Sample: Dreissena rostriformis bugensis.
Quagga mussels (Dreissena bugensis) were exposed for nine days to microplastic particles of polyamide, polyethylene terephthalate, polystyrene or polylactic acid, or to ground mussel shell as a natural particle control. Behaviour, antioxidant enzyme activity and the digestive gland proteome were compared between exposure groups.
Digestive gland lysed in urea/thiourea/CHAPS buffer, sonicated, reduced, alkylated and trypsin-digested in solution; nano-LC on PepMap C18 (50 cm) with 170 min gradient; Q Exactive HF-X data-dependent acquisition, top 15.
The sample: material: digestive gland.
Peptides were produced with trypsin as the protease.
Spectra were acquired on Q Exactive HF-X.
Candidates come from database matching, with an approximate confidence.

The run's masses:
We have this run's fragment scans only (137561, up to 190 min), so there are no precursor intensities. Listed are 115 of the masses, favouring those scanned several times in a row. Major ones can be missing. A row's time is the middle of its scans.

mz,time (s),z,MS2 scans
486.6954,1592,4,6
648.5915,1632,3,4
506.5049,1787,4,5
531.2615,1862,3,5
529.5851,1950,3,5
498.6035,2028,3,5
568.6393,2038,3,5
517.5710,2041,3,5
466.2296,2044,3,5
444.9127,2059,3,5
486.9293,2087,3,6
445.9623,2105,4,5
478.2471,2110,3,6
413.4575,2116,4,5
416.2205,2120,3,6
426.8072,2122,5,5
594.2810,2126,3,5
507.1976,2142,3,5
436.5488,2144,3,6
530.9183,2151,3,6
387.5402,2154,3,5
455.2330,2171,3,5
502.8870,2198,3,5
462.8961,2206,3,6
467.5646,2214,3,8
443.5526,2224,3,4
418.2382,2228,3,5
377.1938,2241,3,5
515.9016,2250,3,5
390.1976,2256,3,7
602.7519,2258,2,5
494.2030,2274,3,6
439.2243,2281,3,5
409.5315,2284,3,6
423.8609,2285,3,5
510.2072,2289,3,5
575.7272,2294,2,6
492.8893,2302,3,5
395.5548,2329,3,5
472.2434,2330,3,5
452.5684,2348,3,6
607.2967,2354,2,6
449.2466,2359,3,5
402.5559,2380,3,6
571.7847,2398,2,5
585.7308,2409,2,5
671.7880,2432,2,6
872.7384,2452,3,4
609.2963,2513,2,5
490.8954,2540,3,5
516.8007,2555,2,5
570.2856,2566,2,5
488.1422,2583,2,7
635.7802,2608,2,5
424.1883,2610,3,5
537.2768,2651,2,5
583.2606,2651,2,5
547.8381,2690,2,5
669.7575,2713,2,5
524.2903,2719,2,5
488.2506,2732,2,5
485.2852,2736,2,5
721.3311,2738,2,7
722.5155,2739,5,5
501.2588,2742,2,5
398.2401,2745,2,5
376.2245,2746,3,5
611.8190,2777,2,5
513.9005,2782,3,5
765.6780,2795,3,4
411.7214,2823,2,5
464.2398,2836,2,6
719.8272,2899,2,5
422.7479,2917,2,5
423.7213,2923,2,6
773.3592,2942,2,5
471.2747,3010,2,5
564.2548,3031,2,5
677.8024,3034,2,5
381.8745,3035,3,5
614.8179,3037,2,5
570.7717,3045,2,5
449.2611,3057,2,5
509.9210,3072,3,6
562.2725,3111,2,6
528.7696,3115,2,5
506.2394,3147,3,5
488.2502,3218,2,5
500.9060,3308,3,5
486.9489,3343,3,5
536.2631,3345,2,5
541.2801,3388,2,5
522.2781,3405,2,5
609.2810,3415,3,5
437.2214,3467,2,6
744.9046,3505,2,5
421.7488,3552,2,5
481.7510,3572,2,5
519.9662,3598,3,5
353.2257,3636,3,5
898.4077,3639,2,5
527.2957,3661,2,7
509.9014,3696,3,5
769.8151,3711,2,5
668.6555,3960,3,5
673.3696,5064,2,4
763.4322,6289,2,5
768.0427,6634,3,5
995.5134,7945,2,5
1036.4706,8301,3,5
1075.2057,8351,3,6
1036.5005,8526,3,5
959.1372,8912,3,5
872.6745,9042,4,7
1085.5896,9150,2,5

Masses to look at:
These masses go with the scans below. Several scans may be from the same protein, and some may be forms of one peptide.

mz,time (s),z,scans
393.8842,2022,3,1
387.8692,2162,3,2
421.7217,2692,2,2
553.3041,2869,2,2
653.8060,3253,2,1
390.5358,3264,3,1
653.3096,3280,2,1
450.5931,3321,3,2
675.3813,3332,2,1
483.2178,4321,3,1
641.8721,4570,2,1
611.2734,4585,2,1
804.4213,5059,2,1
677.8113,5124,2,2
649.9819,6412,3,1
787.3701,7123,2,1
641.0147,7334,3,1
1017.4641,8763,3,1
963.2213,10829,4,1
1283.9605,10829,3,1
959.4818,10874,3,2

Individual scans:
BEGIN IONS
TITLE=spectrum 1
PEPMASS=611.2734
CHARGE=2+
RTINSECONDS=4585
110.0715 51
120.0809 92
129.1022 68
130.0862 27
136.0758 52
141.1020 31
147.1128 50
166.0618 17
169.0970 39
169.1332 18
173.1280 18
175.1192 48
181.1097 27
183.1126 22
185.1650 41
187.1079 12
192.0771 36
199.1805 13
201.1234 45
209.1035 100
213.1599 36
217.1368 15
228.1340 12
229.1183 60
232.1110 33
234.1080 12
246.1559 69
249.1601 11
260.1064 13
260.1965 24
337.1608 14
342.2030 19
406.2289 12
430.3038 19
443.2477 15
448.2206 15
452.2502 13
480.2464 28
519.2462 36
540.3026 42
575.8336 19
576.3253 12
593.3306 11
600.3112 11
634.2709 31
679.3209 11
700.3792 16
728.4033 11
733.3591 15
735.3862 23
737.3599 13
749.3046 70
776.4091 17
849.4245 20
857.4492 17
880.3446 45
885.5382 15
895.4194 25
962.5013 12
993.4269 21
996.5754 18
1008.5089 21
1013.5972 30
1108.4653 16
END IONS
Ranking:
- LDLMDDGTDAR [almost certain]
Matched peaks:
175.1192,y1+
201.1234,a2+
229.1183,b2+
246.1559,y2+
342.2030,b3+
519.2462,y5+
634.2709,y6+
749.3046,y7+
880.3446,y8+
993.4269,y9+
1108.4653,y10+

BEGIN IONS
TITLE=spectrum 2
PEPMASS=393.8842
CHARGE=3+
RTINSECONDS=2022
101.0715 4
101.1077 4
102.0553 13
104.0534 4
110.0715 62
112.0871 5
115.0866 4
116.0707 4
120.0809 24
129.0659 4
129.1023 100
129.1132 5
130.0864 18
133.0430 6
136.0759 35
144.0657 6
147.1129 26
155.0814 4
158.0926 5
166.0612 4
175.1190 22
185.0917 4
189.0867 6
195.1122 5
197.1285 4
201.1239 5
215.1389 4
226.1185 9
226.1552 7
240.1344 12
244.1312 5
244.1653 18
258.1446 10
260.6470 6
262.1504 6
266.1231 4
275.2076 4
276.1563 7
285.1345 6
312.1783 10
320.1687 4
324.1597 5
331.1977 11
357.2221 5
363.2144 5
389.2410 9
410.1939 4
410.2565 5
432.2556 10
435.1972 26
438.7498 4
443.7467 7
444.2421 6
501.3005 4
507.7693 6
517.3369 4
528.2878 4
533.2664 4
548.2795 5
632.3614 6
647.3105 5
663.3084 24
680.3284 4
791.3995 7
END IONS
Ranking:
- YRDIDKLEK [almost certain]
Matched peaks:
101.1077,imm K
102.0553,imm E
112.0871,imm R-NH3
129.1023,y1-H2O+
129.1132,imm R
130.0864,y1-NH3+
136.0759,imm Y
147.1129,y1+
258.1446,y2-H2O+
276.1563,y2+
320.1687,b2+
389.2410,y3+
435.1972,b3+
443.7467,b7-H2O++
444.2421,b7-NH3++
517.3369,y4+
548.2795,b4+
632.3614,y5+
663.3084,b5+
791.3995,b6+

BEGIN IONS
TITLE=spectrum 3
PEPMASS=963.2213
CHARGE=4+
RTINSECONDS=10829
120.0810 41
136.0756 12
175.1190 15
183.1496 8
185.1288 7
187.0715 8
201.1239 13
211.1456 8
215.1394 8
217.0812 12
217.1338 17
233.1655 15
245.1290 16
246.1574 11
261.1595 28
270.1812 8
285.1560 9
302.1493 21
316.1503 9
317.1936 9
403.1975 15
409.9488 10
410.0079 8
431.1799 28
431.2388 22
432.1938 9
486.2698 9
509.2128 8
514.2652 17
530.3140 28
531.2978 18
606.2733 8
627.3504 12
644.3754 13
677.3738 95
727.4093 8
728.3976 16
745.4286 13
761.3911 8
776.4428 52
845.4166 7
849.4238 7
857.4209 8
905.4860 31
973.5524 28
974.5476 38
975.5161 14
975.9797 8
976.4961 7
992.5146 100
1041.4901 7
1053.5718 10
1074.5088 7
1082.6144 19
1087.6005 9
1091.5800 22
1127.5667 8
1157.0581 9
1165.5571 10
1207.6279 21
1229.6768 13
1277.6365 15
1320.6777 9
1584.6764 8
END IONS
Ranking:
- LFVGNITPDTTEEQFKEMFTPFGEVSEVFVNAAR [highly likely]
Matched peaks:
120.0810,imm F
175.1190,y1+
187.0715,internal GE
215.1394,internal IT
217.0812,internal DT
217.1338,internal PF-CO
233.1655,a2+
245.1290,internal PF
246.1574,y2+
261.1595,b2+
285.1560,internal GNI
302.1493,internal PFG
316.1503,internal EVS
317.1936,y3+
403.1975,internal TPFG
431.2388,y4+
514.2652,b5-NH3+
530.3140,y5+
531.2978,b5+
627.3504,b6-NH3+
644.3754,b6+
677.3738,y6+
727.4093,b7-H2O+
728.3976,b7-NH3+
745.4286,b7+
761.3911,y14++
776.4428,y7+
905.4860,y8+
992.5146,y9+
1091.5800,y10+
1277.6365,y12+

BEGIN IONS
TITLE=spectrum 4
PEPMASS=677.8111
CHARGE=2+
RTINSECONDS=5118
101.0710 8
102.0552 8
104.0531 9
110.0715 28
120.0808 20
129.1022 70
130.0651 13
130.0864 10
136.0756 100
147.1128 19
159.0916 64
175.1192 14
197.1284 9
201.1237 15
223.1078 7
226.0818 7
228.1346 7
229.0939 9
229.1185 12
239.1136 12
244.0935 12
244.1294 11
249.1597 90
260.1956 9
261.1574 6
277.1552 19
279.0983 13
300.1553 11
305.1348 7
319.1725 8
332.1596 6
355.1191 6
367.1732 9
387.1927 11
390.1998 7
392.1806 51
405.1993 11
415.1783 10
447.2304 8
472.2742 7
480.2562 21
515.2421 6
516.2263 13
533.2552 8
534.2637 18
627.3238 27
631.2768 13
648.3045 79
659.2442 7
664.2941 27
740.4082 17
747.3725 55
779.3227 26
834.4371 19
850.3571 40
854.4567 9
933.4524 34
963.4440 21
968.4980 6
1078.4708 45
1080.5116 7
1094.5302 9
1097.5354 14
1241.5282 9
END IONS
Ranking:
- DIYSEVEEASGR [more likely than not]
Matched peaks:
102.0552,imm E
136.0756,imm Y
175.1192,y1+
201.1237,a2+
229.1185,b2+
319.1725,y3+
392.1806,b3+
631.2768,y6-NH3+
648.3045,y6+
747.3725,y7+
963.4440,y9+

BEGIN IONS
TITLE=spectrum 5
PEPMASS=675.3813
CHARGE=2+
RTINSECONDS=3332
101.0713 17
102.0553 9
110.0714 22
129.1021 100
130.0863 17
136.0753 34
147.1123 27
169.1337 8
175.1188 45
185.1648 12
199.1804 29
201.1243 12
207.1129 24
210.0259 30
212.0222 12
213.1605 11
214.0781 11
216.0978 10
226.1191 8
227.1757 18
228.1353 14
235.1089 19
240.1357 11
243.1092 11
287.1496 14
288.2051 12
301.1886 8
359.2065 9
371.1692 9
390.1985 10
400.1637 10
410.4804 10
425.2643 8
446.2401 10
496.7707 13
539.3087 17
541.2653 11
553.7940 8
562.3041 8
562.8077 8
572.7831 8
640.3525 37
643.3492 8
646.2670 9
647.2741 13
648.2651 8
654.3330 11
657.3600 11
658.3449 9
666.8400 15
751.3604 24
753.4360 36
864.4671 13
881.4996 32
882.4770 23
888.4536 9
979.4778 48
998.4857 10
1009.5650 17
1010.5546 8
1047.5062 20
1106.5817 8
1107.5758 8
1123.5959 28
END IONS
Ranking:
- ILNQQLTNHIR [highly likely]
Matched peaks:
101.0713,imm Q
110.0714,imm H
175.1188,y1+
199.1804,a2+
227.1757,b2+
288.2051,y2+
371.1692,internal NQQ
425.2643,y3+
496.7707,y8-NH3++
539.3087,y4+
553.7940,y9-NH3++
562.3041,y9++
562.8077,y9++ M+1
640.3525,y5+
753.4360,y6+
864.4671,y7-NH3+
881.4996,y7+
1009.5650,y8+
1106.5817,y9-NH3+
1107.5758,y9-NH3+ M+1
1123.5959,y9+

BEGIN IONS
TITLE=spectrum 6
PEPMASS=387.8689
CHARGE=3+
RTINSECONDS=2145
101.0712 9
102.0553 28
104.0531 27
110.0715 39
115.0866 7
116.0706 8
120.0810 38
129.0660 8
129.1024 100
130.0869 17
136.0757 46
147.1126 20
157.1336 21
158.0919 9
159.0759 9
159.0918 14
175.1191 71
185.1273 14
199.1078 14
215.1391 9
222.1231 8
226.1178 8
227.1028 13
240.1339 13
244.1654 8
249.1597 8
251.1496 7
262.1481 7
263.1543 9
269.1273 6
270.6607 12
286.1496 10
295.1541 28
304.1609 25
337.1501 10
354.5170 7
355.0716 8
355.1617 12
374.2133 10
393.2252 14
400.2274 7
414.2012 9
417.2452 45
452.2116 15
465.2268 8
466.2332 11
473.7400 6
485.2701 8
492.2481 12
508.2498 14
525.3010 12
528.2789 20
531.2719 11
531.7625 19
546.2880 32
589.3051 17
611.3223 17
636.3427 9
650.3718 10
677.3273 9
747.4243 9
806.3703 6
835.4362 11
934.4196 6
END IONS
Ranking: no reliable match

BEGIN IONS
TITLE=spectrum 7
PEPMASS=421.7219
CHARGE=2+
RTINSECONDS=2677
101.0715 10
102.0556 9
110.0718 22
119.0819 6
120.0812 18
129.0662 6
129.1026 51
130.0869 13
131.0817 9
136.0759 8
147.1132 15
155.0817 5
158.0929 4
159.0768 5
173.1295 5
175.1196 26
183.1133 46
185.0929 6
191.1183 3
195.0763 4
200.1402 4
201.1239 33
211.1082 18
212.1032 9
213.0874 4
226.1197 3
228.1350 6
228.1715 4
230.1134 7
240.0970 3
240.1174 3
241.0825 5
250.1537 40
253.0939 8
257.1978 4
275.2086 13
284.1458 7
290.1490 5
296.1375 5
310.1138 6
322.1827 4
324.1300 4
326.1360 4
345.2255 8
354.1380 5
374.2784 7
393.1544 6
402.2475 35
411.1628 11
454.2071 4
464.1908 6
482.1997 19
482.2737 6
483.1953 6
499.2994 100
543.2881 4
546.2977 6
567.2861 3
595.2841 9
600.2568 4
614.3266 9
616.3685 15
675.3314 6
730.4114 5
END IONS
Ranking:
- EVDPGGLR [almost certain]
Matched peaks:
102.0556,a1+
158.0929,y1-NH3+
175.1196,y1+
201.1239,a2+
211.1082,b2-H2O+
212.1032,internal PGG
228.1350,internal GGL
250.1537,y5++
326.1360,b3-H2O+
345.2255,y3+
402.2475,y4+
482.2737,y5-NH3+
499.2994,y5+
614.3266,y6+
Looks chimeric with: TGHDALTQEQNLVKK/4 at m/z 421.23, with y1+ 147.1132, b2+ 159.0768, y2+ 275.2086, b3+ 296.1375, y3+ 374.2784, b4+ 411.1628, b5+ 482.1997, b6+ 595.2841

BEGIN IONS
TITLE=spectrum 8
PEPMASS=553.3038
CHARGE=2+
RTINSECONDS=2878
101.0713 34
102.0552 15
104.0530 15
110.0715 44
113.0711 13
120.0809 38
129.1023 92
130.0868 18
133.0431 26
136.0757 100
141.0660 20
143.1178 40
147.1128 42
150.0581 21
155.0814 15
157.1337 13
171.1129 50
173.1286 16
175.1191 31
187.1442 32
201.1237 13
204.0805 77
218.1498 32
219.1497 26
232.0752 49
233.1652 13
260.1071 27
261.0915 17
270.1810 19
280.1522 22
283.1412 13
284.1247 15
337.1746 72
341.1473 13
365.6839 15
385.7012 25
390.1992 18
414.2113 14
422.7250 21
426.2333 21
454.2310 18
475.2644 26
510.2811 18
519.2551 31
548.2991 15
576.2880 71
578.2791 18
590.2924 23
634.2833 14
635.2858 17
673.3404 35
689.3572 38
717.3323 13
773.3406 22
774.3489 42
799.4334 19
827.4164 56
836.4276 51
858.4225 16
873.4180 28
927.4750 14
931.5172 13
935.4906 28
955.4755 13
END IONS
Ranking:
- AVVFVDDRGK [almost certain]
Matched peaks:
120.0809,imm F
129.1023,y1-H2O+
130.0868,y1-NH3+
143.1178,a2+
147.1128,y1+
171.1129,b2+
270.1810,b3+
475.2644,y4+
590.2924,y5+
689.3572,y6+
836.4276,y7+
935.4906,y8+

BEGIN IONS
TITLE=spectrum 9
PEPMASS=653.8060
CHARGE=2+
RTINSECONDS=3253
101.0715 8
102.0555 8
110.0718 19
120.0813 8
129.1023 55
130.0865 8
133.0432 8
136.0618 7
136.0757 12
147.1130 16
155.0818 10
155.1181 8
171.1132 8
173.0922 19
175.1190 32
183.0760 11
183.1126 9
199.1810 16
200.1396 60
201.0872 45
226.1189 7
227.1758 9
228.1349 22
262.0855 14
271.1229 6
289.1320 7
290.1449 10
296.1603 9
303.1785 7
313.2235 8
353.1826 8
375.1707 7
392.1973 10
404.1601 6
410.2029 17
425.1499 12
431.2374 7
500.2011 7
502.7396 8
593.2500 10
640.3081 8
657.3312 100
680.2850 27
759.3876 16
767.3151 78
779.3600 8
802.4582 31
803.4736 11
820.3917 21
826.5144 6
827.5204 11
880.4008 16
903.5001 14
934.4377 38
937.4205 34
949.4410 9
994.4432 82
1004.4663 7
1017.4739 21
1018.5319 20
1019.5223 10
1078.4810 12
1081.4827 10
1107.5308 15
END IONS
Ranking:
- NIEGSGDQINMK at M+1 [about even]
Matched peaks:
101.0715,imm Q
102.0555,imm E
129.1023,y1-H2O+
130.0865,y1-NH3+
147.1130,y1+
200.1396,a2+
228.1349,b2+
375.1707,y3-NH3+
392.1973,y3+
949.4410,y9+
1078.4810,y10+

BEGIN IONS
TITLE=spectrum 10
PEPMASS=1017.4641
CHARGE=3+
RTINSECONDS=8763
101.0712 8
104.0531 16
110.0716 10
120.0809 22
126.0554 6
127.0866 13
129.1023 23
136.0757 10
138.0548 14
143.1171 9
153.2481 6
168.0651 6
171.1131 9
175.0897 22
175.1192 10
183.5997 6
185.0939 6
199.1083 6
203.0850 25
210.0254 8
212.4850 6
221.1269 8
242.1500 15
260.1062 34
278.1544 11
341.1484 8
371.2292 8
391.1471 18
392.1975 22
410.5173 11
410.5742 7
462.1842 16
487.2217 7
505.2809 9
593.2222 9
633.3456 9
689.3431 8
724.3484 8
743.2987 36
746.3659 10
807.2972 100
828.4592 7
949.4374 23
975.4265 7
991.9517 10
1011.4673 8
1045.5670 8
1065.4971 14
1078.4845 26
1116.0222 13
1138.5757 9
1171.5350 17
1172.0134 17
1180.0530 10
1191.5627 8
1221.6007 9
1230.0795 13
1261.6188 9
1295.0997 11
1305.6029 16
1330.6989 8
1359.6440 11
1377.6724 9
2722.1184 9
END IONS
Ranking:
- AMMQMVQTFGTDFEKNIEGSGDQINMK [almost certain]
Matched peaks:
101.0712,imm Q
104.0531,imm M
120.0809,imm F
129.1023,y1-H2O+
175.0897,a2+
203.0850,b2+
278.1544,y2+
391.1471,internal MMQ
392.1975,y3+
462.1842,b4+
505.2809,y4+
593.2222,b5+
633.3456,y5+
949.4374,y9+
991.9517,y18++
1011.4673,precursor-H2O+++
1065.4971,y19++
1078.4845,y10+
1116.0222,y20++
1171.5350,y21-NH3++
1180.0530,y21++
1191.5627,y11+
1295.0997,y23++
1305.6029,y12+

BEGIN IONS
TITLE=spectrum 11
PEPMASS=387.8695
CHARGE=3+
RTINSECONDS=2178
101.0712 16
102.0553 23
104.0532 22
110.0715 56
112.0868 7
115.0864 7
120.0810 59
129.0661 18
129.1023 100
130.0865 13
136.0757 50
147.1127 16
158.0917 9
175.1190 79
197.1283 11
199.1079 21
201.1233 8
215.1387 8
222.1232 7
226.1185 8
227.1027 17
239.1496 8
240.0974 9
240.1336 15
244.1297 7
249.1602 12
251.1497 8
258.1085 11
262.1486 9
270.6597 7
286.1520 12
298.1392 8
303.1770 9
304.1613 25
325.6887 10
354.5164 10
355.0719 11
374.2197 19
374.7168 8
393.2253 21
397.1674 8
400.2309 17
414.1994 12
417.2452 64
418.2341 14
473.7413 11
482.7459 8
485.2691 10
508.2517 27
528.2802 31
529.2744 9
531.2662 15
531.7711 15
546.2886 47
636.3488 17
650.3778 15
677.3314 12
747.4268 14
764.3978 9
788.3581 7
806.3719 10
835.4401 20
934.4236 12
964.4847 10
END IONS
Ranking: unassigned

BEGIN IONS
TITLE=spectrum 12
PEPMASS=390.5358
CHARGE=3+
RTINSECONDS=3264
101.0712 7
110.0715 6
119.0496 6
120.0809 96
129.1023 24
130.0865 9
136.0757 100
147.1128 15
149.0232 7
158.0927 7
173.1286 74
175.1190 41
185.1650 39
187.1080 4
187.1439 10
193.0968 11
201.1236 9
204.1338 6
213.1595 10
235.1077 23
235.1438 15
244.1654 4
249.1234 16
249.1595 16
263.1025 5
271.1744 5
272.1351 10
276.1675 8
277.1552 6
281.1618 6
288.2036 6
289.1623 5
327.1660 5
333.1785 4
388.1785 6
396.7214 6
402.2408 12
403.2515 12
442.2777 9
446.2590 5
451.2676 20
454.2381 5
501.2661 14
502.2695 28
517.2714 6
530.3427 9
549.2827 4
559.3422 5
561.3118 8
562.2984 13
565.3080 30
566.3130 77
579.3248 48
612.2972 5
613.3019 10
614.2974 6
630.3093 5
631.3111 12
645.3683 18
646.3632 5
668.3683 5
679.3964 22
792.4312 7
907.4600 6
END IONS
Ranking:
- YVDFDQVRK [almost certain]
Matched peaks:
101.0712,imm Q
120.0809,imm F
129.1023,y1-H2O+
130.0865,y1-NH3+
136.0757,imm Y
147.1128,y1+
235.1438,a2+
396.7214,y6++
454.2381,y7++
530.3427,y4+
645.3683,y5+
792.4312,y6+
907.4600,y7+

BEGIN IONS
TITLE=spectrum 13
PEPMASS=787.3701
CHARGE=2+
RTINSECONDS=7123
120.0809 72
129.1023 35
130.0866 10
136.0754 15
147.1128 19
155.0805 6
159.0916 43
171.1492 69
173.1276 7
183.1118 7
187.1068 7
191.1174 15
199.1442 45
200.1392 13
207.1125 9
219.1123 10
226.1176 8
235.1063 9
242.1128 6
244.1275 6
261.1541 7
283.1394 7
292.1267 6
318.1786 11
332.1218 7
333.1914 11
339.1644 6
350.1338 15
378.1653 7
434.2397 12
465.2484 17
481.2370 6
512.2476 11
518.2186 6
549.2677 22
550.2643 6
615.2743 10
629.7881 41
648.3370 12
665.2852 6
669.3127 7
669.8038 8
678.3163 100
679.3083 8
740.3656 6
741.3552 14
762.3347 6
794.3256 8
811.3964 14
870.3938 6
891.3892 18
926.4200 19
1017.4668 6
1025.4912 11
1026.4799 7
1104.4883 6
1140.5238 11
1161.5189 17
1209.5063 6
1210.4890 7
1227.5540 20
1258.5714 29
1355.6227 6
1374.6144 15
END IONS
Ranking:
- FAPPGSFEFEFGNK [almost certain]
Matched peaks:
120.0809,imm F
129.1023,y1-H2O+
130.0866,y1-NH3+
147.1128,y1+
155.0805,internal PG
191.1174,a2+
207.1125,internal SF-CO
219.1123,b2+
235.1063,internal SF
242.1128,internal PGS
244.1275,y2-NH3+
261.1541,y2+
292.1267,internal GSF
318.1786,y3+
339.1644,internal PPGS
465.2484,y4+
615.2743,internal PPGSFE
629.7881,y11++
669.3127,y12-H2O++
669.8038,y12-NH3++
678.3163,y12++
741.3552,y6+
870.3938,y7+
1017.4668,y8+
1104.4883,y9+
1161.5189,y10+
1258.5714,y11+
1355.6227,y12+
Looks chimeric with: VVFSDVDYVDTWK/2 at m/z 786.88, with b2+ 199.1442, y2+ 333.1914, y3+ 434.2397, y4+ 549.2677, y5+ 648.3370, y6+ 811.3964, y7+ 926.4200, y8+ 1025.4912, y9+ 1140.5238, y10+ 1227.5540, y11+ 1374.6144

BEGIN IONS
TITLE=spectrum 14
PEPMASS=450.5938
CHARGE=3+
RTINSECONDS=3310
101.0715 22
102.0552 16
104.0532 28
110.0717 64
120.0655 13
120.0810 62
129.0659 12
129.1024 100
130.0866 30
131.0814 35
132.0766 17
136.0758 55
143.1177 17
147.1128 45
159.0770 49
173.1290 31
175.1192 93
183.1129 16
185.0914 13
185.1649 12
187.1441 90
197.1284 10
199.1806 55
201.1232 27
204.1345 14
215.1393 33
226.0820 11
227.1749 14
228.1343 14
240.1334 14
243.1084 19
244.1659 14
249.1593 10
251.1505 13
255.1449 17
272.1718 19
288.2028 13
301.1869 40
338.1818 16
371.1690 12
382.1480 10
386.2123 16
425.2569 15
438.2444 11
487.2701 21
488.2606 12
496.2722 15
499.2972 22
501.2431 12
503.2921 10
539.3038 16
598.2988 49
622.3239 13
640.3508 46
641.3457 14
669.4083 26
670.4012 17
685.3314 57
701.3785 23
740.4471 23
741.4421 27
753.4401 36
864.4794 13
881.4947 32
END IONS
Same neutral mass as scan 5, in a different charge state and at about the same time. Recurring here: scan 5's b2+, y1+, y2+, y3+, y4+, y5+, y6+ and y7+.
Ranking:
- ILNQQLTNHIR [almost certain]
Matched peaks:
101.0715,imm Q
110.0717,imm H
175.1192,y1+
199.1806,a2+
227.1749,b2+
288.2028,y2+
371.1690,internal NQQ
425.2569,y3+
496.2722,y8-H2O++
539.3038,y4+
640.3508,y5+
753.4401,y6+
881.4947,y7+

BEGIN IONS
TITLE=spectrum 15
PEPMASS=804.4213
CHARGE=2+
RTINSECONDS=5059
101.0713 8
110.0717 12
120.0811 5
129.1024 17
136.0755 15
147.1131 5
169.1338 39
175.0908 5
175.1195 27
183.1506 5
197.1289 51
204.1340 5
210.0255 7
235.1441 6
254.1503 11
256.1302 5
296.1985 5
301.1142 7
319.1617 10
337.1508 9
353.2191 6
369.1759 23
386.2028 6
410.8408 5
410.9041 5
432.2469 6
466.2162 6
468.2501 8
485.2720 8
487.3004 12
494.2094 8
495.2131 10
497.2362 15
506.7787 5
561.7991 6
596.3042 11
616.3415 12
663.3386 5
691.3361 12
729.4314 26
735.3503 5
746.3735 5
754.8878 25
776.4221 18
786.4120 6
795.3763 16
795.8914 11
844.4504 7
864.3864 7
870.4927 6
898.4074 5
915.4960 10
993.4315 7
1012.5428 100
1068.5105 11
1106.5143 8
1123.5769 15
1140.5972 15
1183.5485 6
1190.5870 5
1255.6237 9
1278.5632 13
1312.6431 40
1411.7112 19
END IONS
Ranking:
- VPVGDQPADIEAQIR [almost certain]
Matched peaks:
101.0713,imm Q
169.1338,a2+
175.1195,y1+
197.1289,b2+
254.1503,internal PVG
296.1985,b3+
301.1142,internal GDQ
353.2191,b4+
369.1759,internal PVGD
468.2501,b5+
487.3004,y4+
497.2362,internal PVGDQ
506.7787,y9++
561.7991,y10-H2O++
596.3042,b6+
616.3415,y5+
729.4314,y6+
746.3735,b8-H2O+
754.8878,y14++
844.4504,y7+
915.4960,y8+
1012.5428,y9+
1123.5769,y10-NH3+
1140.5972,y10+
1255.6237,y11+
1312.6431,y12+
1411.7112,y13+

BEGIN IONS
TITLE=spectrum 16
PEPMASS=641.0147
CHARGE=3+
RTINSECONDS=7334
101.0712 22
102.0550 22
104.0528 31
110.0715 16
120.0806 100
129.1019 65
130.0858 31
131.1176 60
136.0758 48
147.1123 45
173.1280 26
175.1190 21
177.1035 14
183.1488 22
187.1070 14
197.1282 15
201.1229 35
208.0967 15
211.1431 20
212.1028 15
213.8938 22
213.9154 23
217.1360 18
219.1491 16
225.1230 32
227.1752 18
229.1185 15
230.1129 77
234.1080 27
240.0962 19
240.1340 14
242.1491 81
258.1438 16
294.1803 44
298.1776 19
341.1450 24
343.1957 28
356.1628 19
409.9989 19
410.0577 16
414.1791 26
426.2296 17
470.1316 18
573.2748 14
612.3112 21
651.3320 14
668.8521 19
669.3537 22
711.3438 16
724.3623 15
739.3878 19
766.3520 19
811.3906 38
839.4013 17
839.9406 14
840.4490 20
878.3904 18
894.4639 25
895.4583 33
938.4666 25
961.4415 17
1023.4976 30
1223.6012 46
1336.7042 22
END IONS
Ranking:
- LQTQLLSLEKDVEEFK at M+1 [almost certain]
Matched peaks:
101.0712,imm Q
102.0550,imm E
120.0806,imm F
129.1019,y1-H2O+
130.0858,y1-NH3+
147.1123,y1+
225.1230,b2-NH3+
242.1491,b2+
294.1803,y2+
343.1957,b3+
612.3112,y10++
651.3320,y5+
668.8521,y11++
669.3537,y11++ M+1
766.3520,y6+
839.9406,y14++
840.4490,y14++ M+1
894.4639,y7+
895.4583,y15-NH3++
1023.4976,y8+
1223.6012,y10+
1336.7042,y11+

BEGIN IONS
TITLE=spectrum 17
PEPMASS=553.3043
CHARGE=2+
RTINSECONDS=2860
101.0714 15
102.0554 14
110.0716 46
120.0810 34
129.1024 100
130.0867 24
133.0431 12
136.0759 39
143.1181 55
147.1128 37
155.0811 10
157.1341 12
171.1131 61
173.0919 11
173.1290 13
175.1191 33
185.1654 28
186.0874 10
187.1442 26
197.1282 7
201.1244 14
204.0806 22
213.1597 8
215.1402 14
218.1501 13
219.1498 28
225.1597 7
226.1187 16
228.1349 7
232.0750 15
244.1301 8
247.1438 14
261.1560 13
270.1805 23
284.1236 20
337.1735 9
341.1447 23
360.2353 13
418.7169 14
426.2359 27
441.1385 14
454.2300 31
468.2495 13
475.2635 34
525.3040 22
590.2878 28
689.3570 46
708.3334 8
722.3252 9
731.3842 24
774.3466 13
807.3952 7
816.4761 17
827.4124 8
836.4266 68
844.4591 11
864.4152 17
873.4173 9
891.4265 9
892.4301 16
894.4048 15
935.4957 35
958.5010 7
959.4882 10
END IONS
The same precursor as scan 8 and at about the same time. Shared peaks include that scan's b2+, b3+, y1+, y4+, y5+, y6+, y7+ and y8+.
Ranking:
- AVVFVDDRGK [almost certain]
Matched peaks:
120.0810,imm F
129.1024,y1-H2O+
130.0867,y1-NH3+
143.1181,a2+
147.1128,y1+
171.1131,b2+
270.1805,b3+
360.2353,y3+
418.7169,y7++
468.2495,y8++
475.2635,y4+
590.2878,y5+
689.3570,y6+
836.4266,y7+
935.4957,y8+
959.4882,b9+

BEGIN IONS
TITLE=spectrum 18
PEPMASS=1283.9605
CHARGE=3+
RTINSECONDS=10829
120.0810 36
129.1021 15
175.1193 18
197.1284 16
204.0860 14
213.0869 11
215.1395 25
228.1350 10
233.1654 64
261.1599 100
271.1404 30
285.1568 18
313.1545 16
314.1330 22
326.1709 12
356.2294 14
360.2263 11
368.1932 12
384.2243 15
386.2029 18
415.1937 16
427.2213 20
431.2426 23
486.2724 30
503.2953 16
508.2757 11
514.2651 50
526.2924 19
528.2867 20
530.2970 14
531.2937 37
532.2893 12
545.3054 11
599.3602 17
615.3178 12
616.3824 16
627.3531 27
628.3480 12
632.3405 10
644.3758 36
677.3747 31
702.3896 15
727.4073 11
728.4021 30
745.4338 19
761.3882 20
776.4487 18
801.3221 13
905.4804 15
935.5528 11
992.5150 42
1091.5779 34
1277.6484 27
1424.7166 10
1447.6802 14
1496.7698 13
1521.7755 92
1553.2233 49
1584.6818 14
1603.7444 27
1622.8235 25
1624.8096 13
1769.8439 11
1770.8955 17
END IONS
The same neutral mass as scan 3, at another charge and at about the same time. Recurring here: that scan's y4+, y6+, y7+, y8+, y9+, y10+, y12+ and y14++.
Ranking:
- LFVGNITPDTTEEQFKEMFTPFGEVSEVFVNAAR [almost certain]
Matched peaks:
120.0810,imm F
175.1193,y1+
197.1284,internal IT-H2O
213.0869,internal PD
215.1395,internal IT
228.1350,internal NI
233.1654,a2+
261.1599,b2+
271.1404,internal VGN
285.1568,internal GNI
314.1330,internal TPD
360.2263,b3+
384.2243,internal VGNI
386.2029,internal GNIT
427.2213,internal ITPD
431.2426,y4+
503.2953,a5+
514.2651,b5-NH3+
530.2970,y5+
531.2937,b5+
616.3824,a6+
627.3531,b6-NH3+
644.3758,b6+
677.3747,y6+
727.4073,b7-H2O+
728.4021,b7-NH3+
745.4338,b7+
761.3882,y14++
776.4487,y7+
905.4804,y8+
992.5150,y9+
1091.5779,y10+
1277.6484,y12+
1424.7166,y13+
1521.7755,y14+
1553.2233,y27++
1603.7444,y28++
1622.8235,y15+

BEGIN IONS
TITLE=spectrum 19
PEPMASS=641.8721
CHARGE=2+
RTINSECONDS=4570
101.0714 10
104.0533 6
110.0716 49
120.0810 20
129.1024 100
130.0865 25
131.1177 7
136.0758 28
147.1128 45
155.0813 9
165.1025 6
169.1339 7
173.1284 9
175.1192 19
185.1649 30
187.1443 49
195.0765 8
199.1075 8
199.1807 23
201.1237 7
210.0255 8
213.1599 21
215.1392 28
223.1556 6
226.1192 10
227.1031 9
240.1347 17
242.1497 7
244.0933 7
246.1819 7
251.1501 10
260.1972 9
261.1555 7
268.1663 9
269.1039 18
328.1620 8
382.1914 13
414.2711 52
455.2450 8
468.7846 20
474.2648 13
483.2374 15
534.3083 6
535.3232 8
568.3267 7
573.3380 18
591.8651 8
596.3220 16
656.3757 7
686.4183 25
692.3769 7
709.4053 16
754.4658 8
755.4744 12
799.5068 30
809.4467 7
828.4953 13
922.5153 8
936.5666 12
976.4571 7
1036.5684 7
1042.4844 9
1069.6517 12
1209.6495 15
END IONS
Ranking:
- TIMHLIVNNVK at M+1 [almost certain]
Matched peaks:
104.0533,imm M
110.0716,imm H
129.1024,y1-H2O+
130.0865,y1-NH3+
147.1128,y1+
187.1443,a2+
215.1392,b2+
246.1819,y2+
328.1620,internal VNN
382.1914,internal IMH
455.2450,a4+
468.7846,y8++
474.2648,y4+
483.2374,b4+
534.3083,y9++
568.3267,b10++
573.3380,y5+
596.3220,b5+
686.4183,y6+
709.4053,b6+
799.5068,y7+
922.5153,b8+
936.5666,y8+
1036.5684,b9+

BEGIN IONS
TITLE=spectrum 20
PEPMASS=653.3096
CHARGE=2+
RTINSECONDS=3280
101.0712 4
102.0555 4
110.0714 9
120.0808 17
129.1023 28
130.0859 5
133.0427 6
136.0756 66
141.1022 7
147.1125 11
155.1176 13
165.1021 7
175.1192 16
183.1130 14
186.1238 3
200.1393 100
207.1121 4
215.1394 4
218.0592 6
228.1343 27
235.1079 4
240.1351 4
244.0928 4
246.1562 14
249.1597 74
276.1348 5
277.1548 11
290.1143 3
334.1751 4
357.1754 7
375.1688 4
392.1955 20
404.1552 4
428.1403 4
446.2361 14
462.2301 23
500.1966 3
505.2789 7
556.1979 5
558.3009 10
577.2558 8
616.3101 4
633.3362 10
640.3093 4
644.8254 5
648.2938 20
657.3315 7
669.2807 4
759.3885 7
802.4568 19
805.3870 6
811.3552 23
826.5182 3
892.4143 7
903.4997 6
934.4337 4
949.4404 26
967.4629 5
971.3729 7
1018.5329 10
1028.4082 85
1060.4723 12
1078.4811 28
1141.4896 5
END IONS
Against scan 10, this peptide measures about 1744.77 Da lighter. Recurring here: that scan's y3+, y4+, y5+, y9+ and y10+.
Ranking:
- NIEGSGDQINMK [almost certain]
Matched peaks:
101.0712,imm Q
102.0555,imm E
129.1023,y1-H2O+
130.0859,y1-NH3+
147.1125,y1+
200.1393,a2+
228.1343,b2+
357.1754,b3+
375.1688,y3-NH3+
392.1955,y3+
505.2789,y4+
616.3101,y5-NH3+
633.3362,y5+
805.3870,y7+
892.4143,y8+
949.4404,y9+
1060.4723,y10-H2O+
1078.4811,y10+
1141.4896,b11-H2O+

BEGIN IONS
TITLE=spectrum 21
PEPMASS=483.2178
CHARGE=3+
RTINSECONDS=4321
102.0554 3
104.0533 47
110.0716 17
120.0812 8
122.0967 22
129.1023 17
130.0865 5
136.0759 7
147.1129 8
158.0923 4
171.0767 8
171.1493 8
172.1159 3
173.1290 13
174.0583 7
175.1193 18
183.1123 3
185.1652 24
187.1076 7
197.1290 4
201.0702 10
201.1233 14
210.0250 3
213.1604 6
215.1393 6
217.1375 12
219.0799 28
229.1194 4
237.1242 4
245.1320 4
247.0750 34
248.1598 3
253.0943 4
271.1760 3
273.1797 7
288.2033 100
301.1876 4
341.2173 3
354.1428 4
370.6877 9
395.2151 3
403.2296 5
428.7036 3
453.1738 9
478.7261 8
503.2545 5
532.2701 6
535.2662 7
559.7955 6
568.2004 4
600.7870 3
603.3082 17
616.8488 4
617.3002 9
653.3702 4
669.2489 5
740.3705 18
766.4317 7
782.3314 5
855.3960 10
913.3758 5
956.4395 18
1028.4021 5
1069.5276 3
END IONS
Ranking:
- M[+15.9949]AC[+57.0215]TLHTNQEAR [more likely than not]
Matched peaks:
102.0554,imm E
104.0533,imm M
110.0716,imm H
158.0923,y1-NH3+
175.1193,y1+
201.0702,b2-H2O+
219.0799,b2+
503.2545,y4+
535.2662,y9++
617.3002,y5+
855.3960,y7+
1069.5276,y9+

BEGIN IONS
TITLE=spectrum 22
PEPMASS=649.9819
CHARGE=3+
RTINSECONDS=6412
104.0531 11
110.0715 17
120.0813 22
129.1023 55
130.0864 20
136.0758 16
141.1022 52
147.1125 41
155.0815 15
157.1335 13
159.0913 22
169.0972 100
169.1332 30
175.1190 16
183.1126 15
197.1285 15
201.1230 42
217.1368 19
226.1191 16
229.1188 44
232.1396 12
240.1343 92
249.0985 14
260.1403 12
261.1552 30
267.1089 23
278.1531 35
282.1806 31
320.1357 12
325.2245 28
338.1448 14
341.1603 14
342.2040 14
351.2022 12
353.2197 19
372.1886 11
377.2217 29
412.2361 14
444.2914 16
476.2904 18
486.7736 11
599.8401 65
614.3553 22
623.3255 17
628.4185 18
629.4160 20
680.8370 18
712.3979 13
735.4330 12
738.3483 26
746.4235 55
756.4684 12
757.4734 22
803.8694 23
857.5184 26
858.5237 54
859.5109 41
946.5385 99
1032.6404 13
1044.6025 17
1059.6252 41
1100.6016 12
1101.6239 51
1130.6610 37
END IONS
Ranking:
- LDLMDDGTDAREILENK [almost certain]
Matched peaks:
104.0531,imm M
129.1023,y1-H2O+
130.0864,y1-NH3+
147.1125,y1+
201.1230,a2+
229.1188,b2+
261.1552,y2+
342.2040,b3+
372.1886,y3-H2O+
486.7736,y8++
623.3255,y11++
680.8370,y12++
738.3483,y13++
803.8694,y14++

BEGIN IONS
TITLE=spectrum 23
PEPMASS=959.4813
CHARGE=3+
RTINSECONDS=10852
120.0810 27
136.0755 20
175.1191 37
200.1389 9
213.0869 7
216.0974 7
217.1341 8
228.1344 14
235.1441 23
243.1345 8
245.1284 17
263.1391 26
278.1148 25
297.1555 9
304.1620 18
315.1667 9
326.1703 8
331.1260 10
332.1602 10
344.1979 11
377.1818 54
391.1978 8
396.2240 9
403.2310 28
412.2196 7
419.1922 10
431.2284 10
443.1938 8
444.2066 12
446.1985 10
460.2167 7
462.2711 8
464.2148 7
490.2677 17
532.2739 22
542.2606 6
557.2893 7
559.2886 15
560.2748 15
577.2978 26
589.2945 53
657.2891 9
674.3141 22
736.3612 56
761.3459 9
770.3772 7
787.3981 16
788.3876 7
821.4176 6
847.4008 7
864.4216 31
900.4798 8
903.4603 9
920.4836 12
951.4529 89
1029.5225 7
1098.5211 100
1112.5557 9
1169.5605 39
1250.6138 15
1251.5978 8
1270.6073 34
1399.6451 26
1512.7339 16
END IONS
Ranking:
- VYNLSPFVSNELLETAFSQFGEVER at M+1 [highly likely]
Matched peaks:
120.0810,imm F
136.0755,imm Y
175.1191,y1+
200.1389,internal NL-CO
216.0974,internal SQ
228.1344,internal NL
235.1441,a2+
243.1345,internal EL
245.1284,b2-H2O+
263.1391,b2+
278.1148,internal YN
297.1555,internal NLS-H2O
304.1620,y2+
315.1667,internal NLS
331.1260,internal SNE
332.1602,internal SPF
344.1979,internal PFV
377.1818,b3+
391.1978,internal YNL
403.2310,y3+
412.2196,internal NLSP
431.2284,internal SPFV
444.2066,internal SNEL
462.2711,a4+
490.2677,b4+
532.2739,y4+
559.2886,b5-H2O+
560.2748,b5-NH3+
577.2978,b5+
589.2945,y5+
674.3141,internal PFVSNE
736.3612,y6+
821.4176,b7+
847.4008,y7-NH3+
864.4216,y7+
903.4603,b8-NH3+
920.4836,b8+
951.4529,y8+
1098.5211,y9+
1169.5605,y10+
1250.6138,b11+
1270.6073,y11+
1399.6451,y12+
1512.7339,y13+

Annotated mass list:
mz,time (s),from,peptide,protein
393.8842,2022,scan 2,YRDIDKLEK,RRM domain-containing protein (A0A9D4D5G6)
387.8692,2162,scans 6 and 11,unknown,-
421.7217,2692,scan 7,EVDPGGLR,dynamin GTPase (A0A9D4J4X5)
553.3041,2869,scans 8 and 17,AVVFVDDRGK,RRM domain-containing protein (A0A9D4D5G6)
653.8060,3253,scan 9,NIEGSGDQINMK at M+1 (uncertain),"dynamin GTPase (A0A9D4J4X5), if the peptide is right"
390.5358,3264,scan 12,YVDFDQVRK,dynamin GTPase (A0A9D4J4X5)
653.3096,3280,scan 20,NIEGSGDQINMK,dynamin GTPase (A0A9D4J4X5)
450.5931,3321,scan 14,ILNQQLTNHIR,dynamin GTPase (A0A9D4J4X5)
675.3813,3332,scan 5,ILNQQLTNHIR,dynamin GTPase (A0A9D4J4X5)
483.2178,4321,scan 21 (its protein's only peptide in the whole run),M[+15.9949]AC[+57.0215]TLHTNQEAR (uncertain),"Uncharacterized protein (A0A9D4G8M0), if the peptide is right (rests on one peptide)"
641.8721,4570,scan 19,TIMHLIVNNVK at M+1,dynamin GTPase (A0A9D4J4X5)
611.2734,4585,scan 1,LDLMDDGTDAR,dynamin GTPase (A0A9D4J4X5)
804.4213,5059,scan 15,VPVGDQPADIEAQIR,dynamin GTPase (A0A9D4J4X5)
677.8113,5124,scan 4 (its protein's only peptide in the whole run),DIYSEVEEASGR (uncertain),"Uncharacterized protein (A0A9D3YXL8), if the peptide is right (rests on one peptide)"
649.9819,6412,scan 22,LDLMDDGTDAREILENK,dynamin GTPase (A0A9D4J4X5)
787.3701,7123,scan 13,FAPPGSFEFEFGNK,RRM domain-containing protein (A0A9D4D5G6)
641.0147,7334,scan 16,LQTQLLSLEKDVEEFK at M+1,dynamin GTPase (A0A9D4J4X5)
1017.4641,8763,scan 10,AMMQMVQTFGTDFEKNIEGSGDQINMK,dynamin GTPase (A0A9D4J4X5)
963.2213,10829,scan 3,LFVGNITPDTTEEQFKEMFTPFGEVSEVFVNAAR,RRM domain-containing protein (A0A9D4D5G6)
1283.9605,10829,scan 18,LFVGNITPDTTEEQFKEMFTPFGEVSEVFVNAAR,RRM domain-containing protein (A0A9D4D5G6)
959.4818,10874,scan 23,VYNLSPFVSNELLETAFSQFGEVER at M+1,RRM domain-containing protein (A0A9D4D5G6)

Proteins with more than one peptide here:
- Scans 1, 5, 7, 10, 12, 14, 15, 16, 19, 20 and 22: 10 peptides of dynamin GTPase (DPMN_149681, A0A9D4J4X5, Dreissena polymorpha). These scans cover residues 37-45, 89-103, 138-145, 153-169, 226-236, 246-261, 274-300 and 621-631 of its 811 residues. Scan 9 may belong here too.
- Scans 2, 3, 8, 13, 17, 18 and 23: 5 peptides of RRM domain-containing protein (DPMN_046168, A0A9D4D5G6, Dreissena polymorpha). These scans cover residues 123-156, 199-233 and 304-326 of its 547 residues.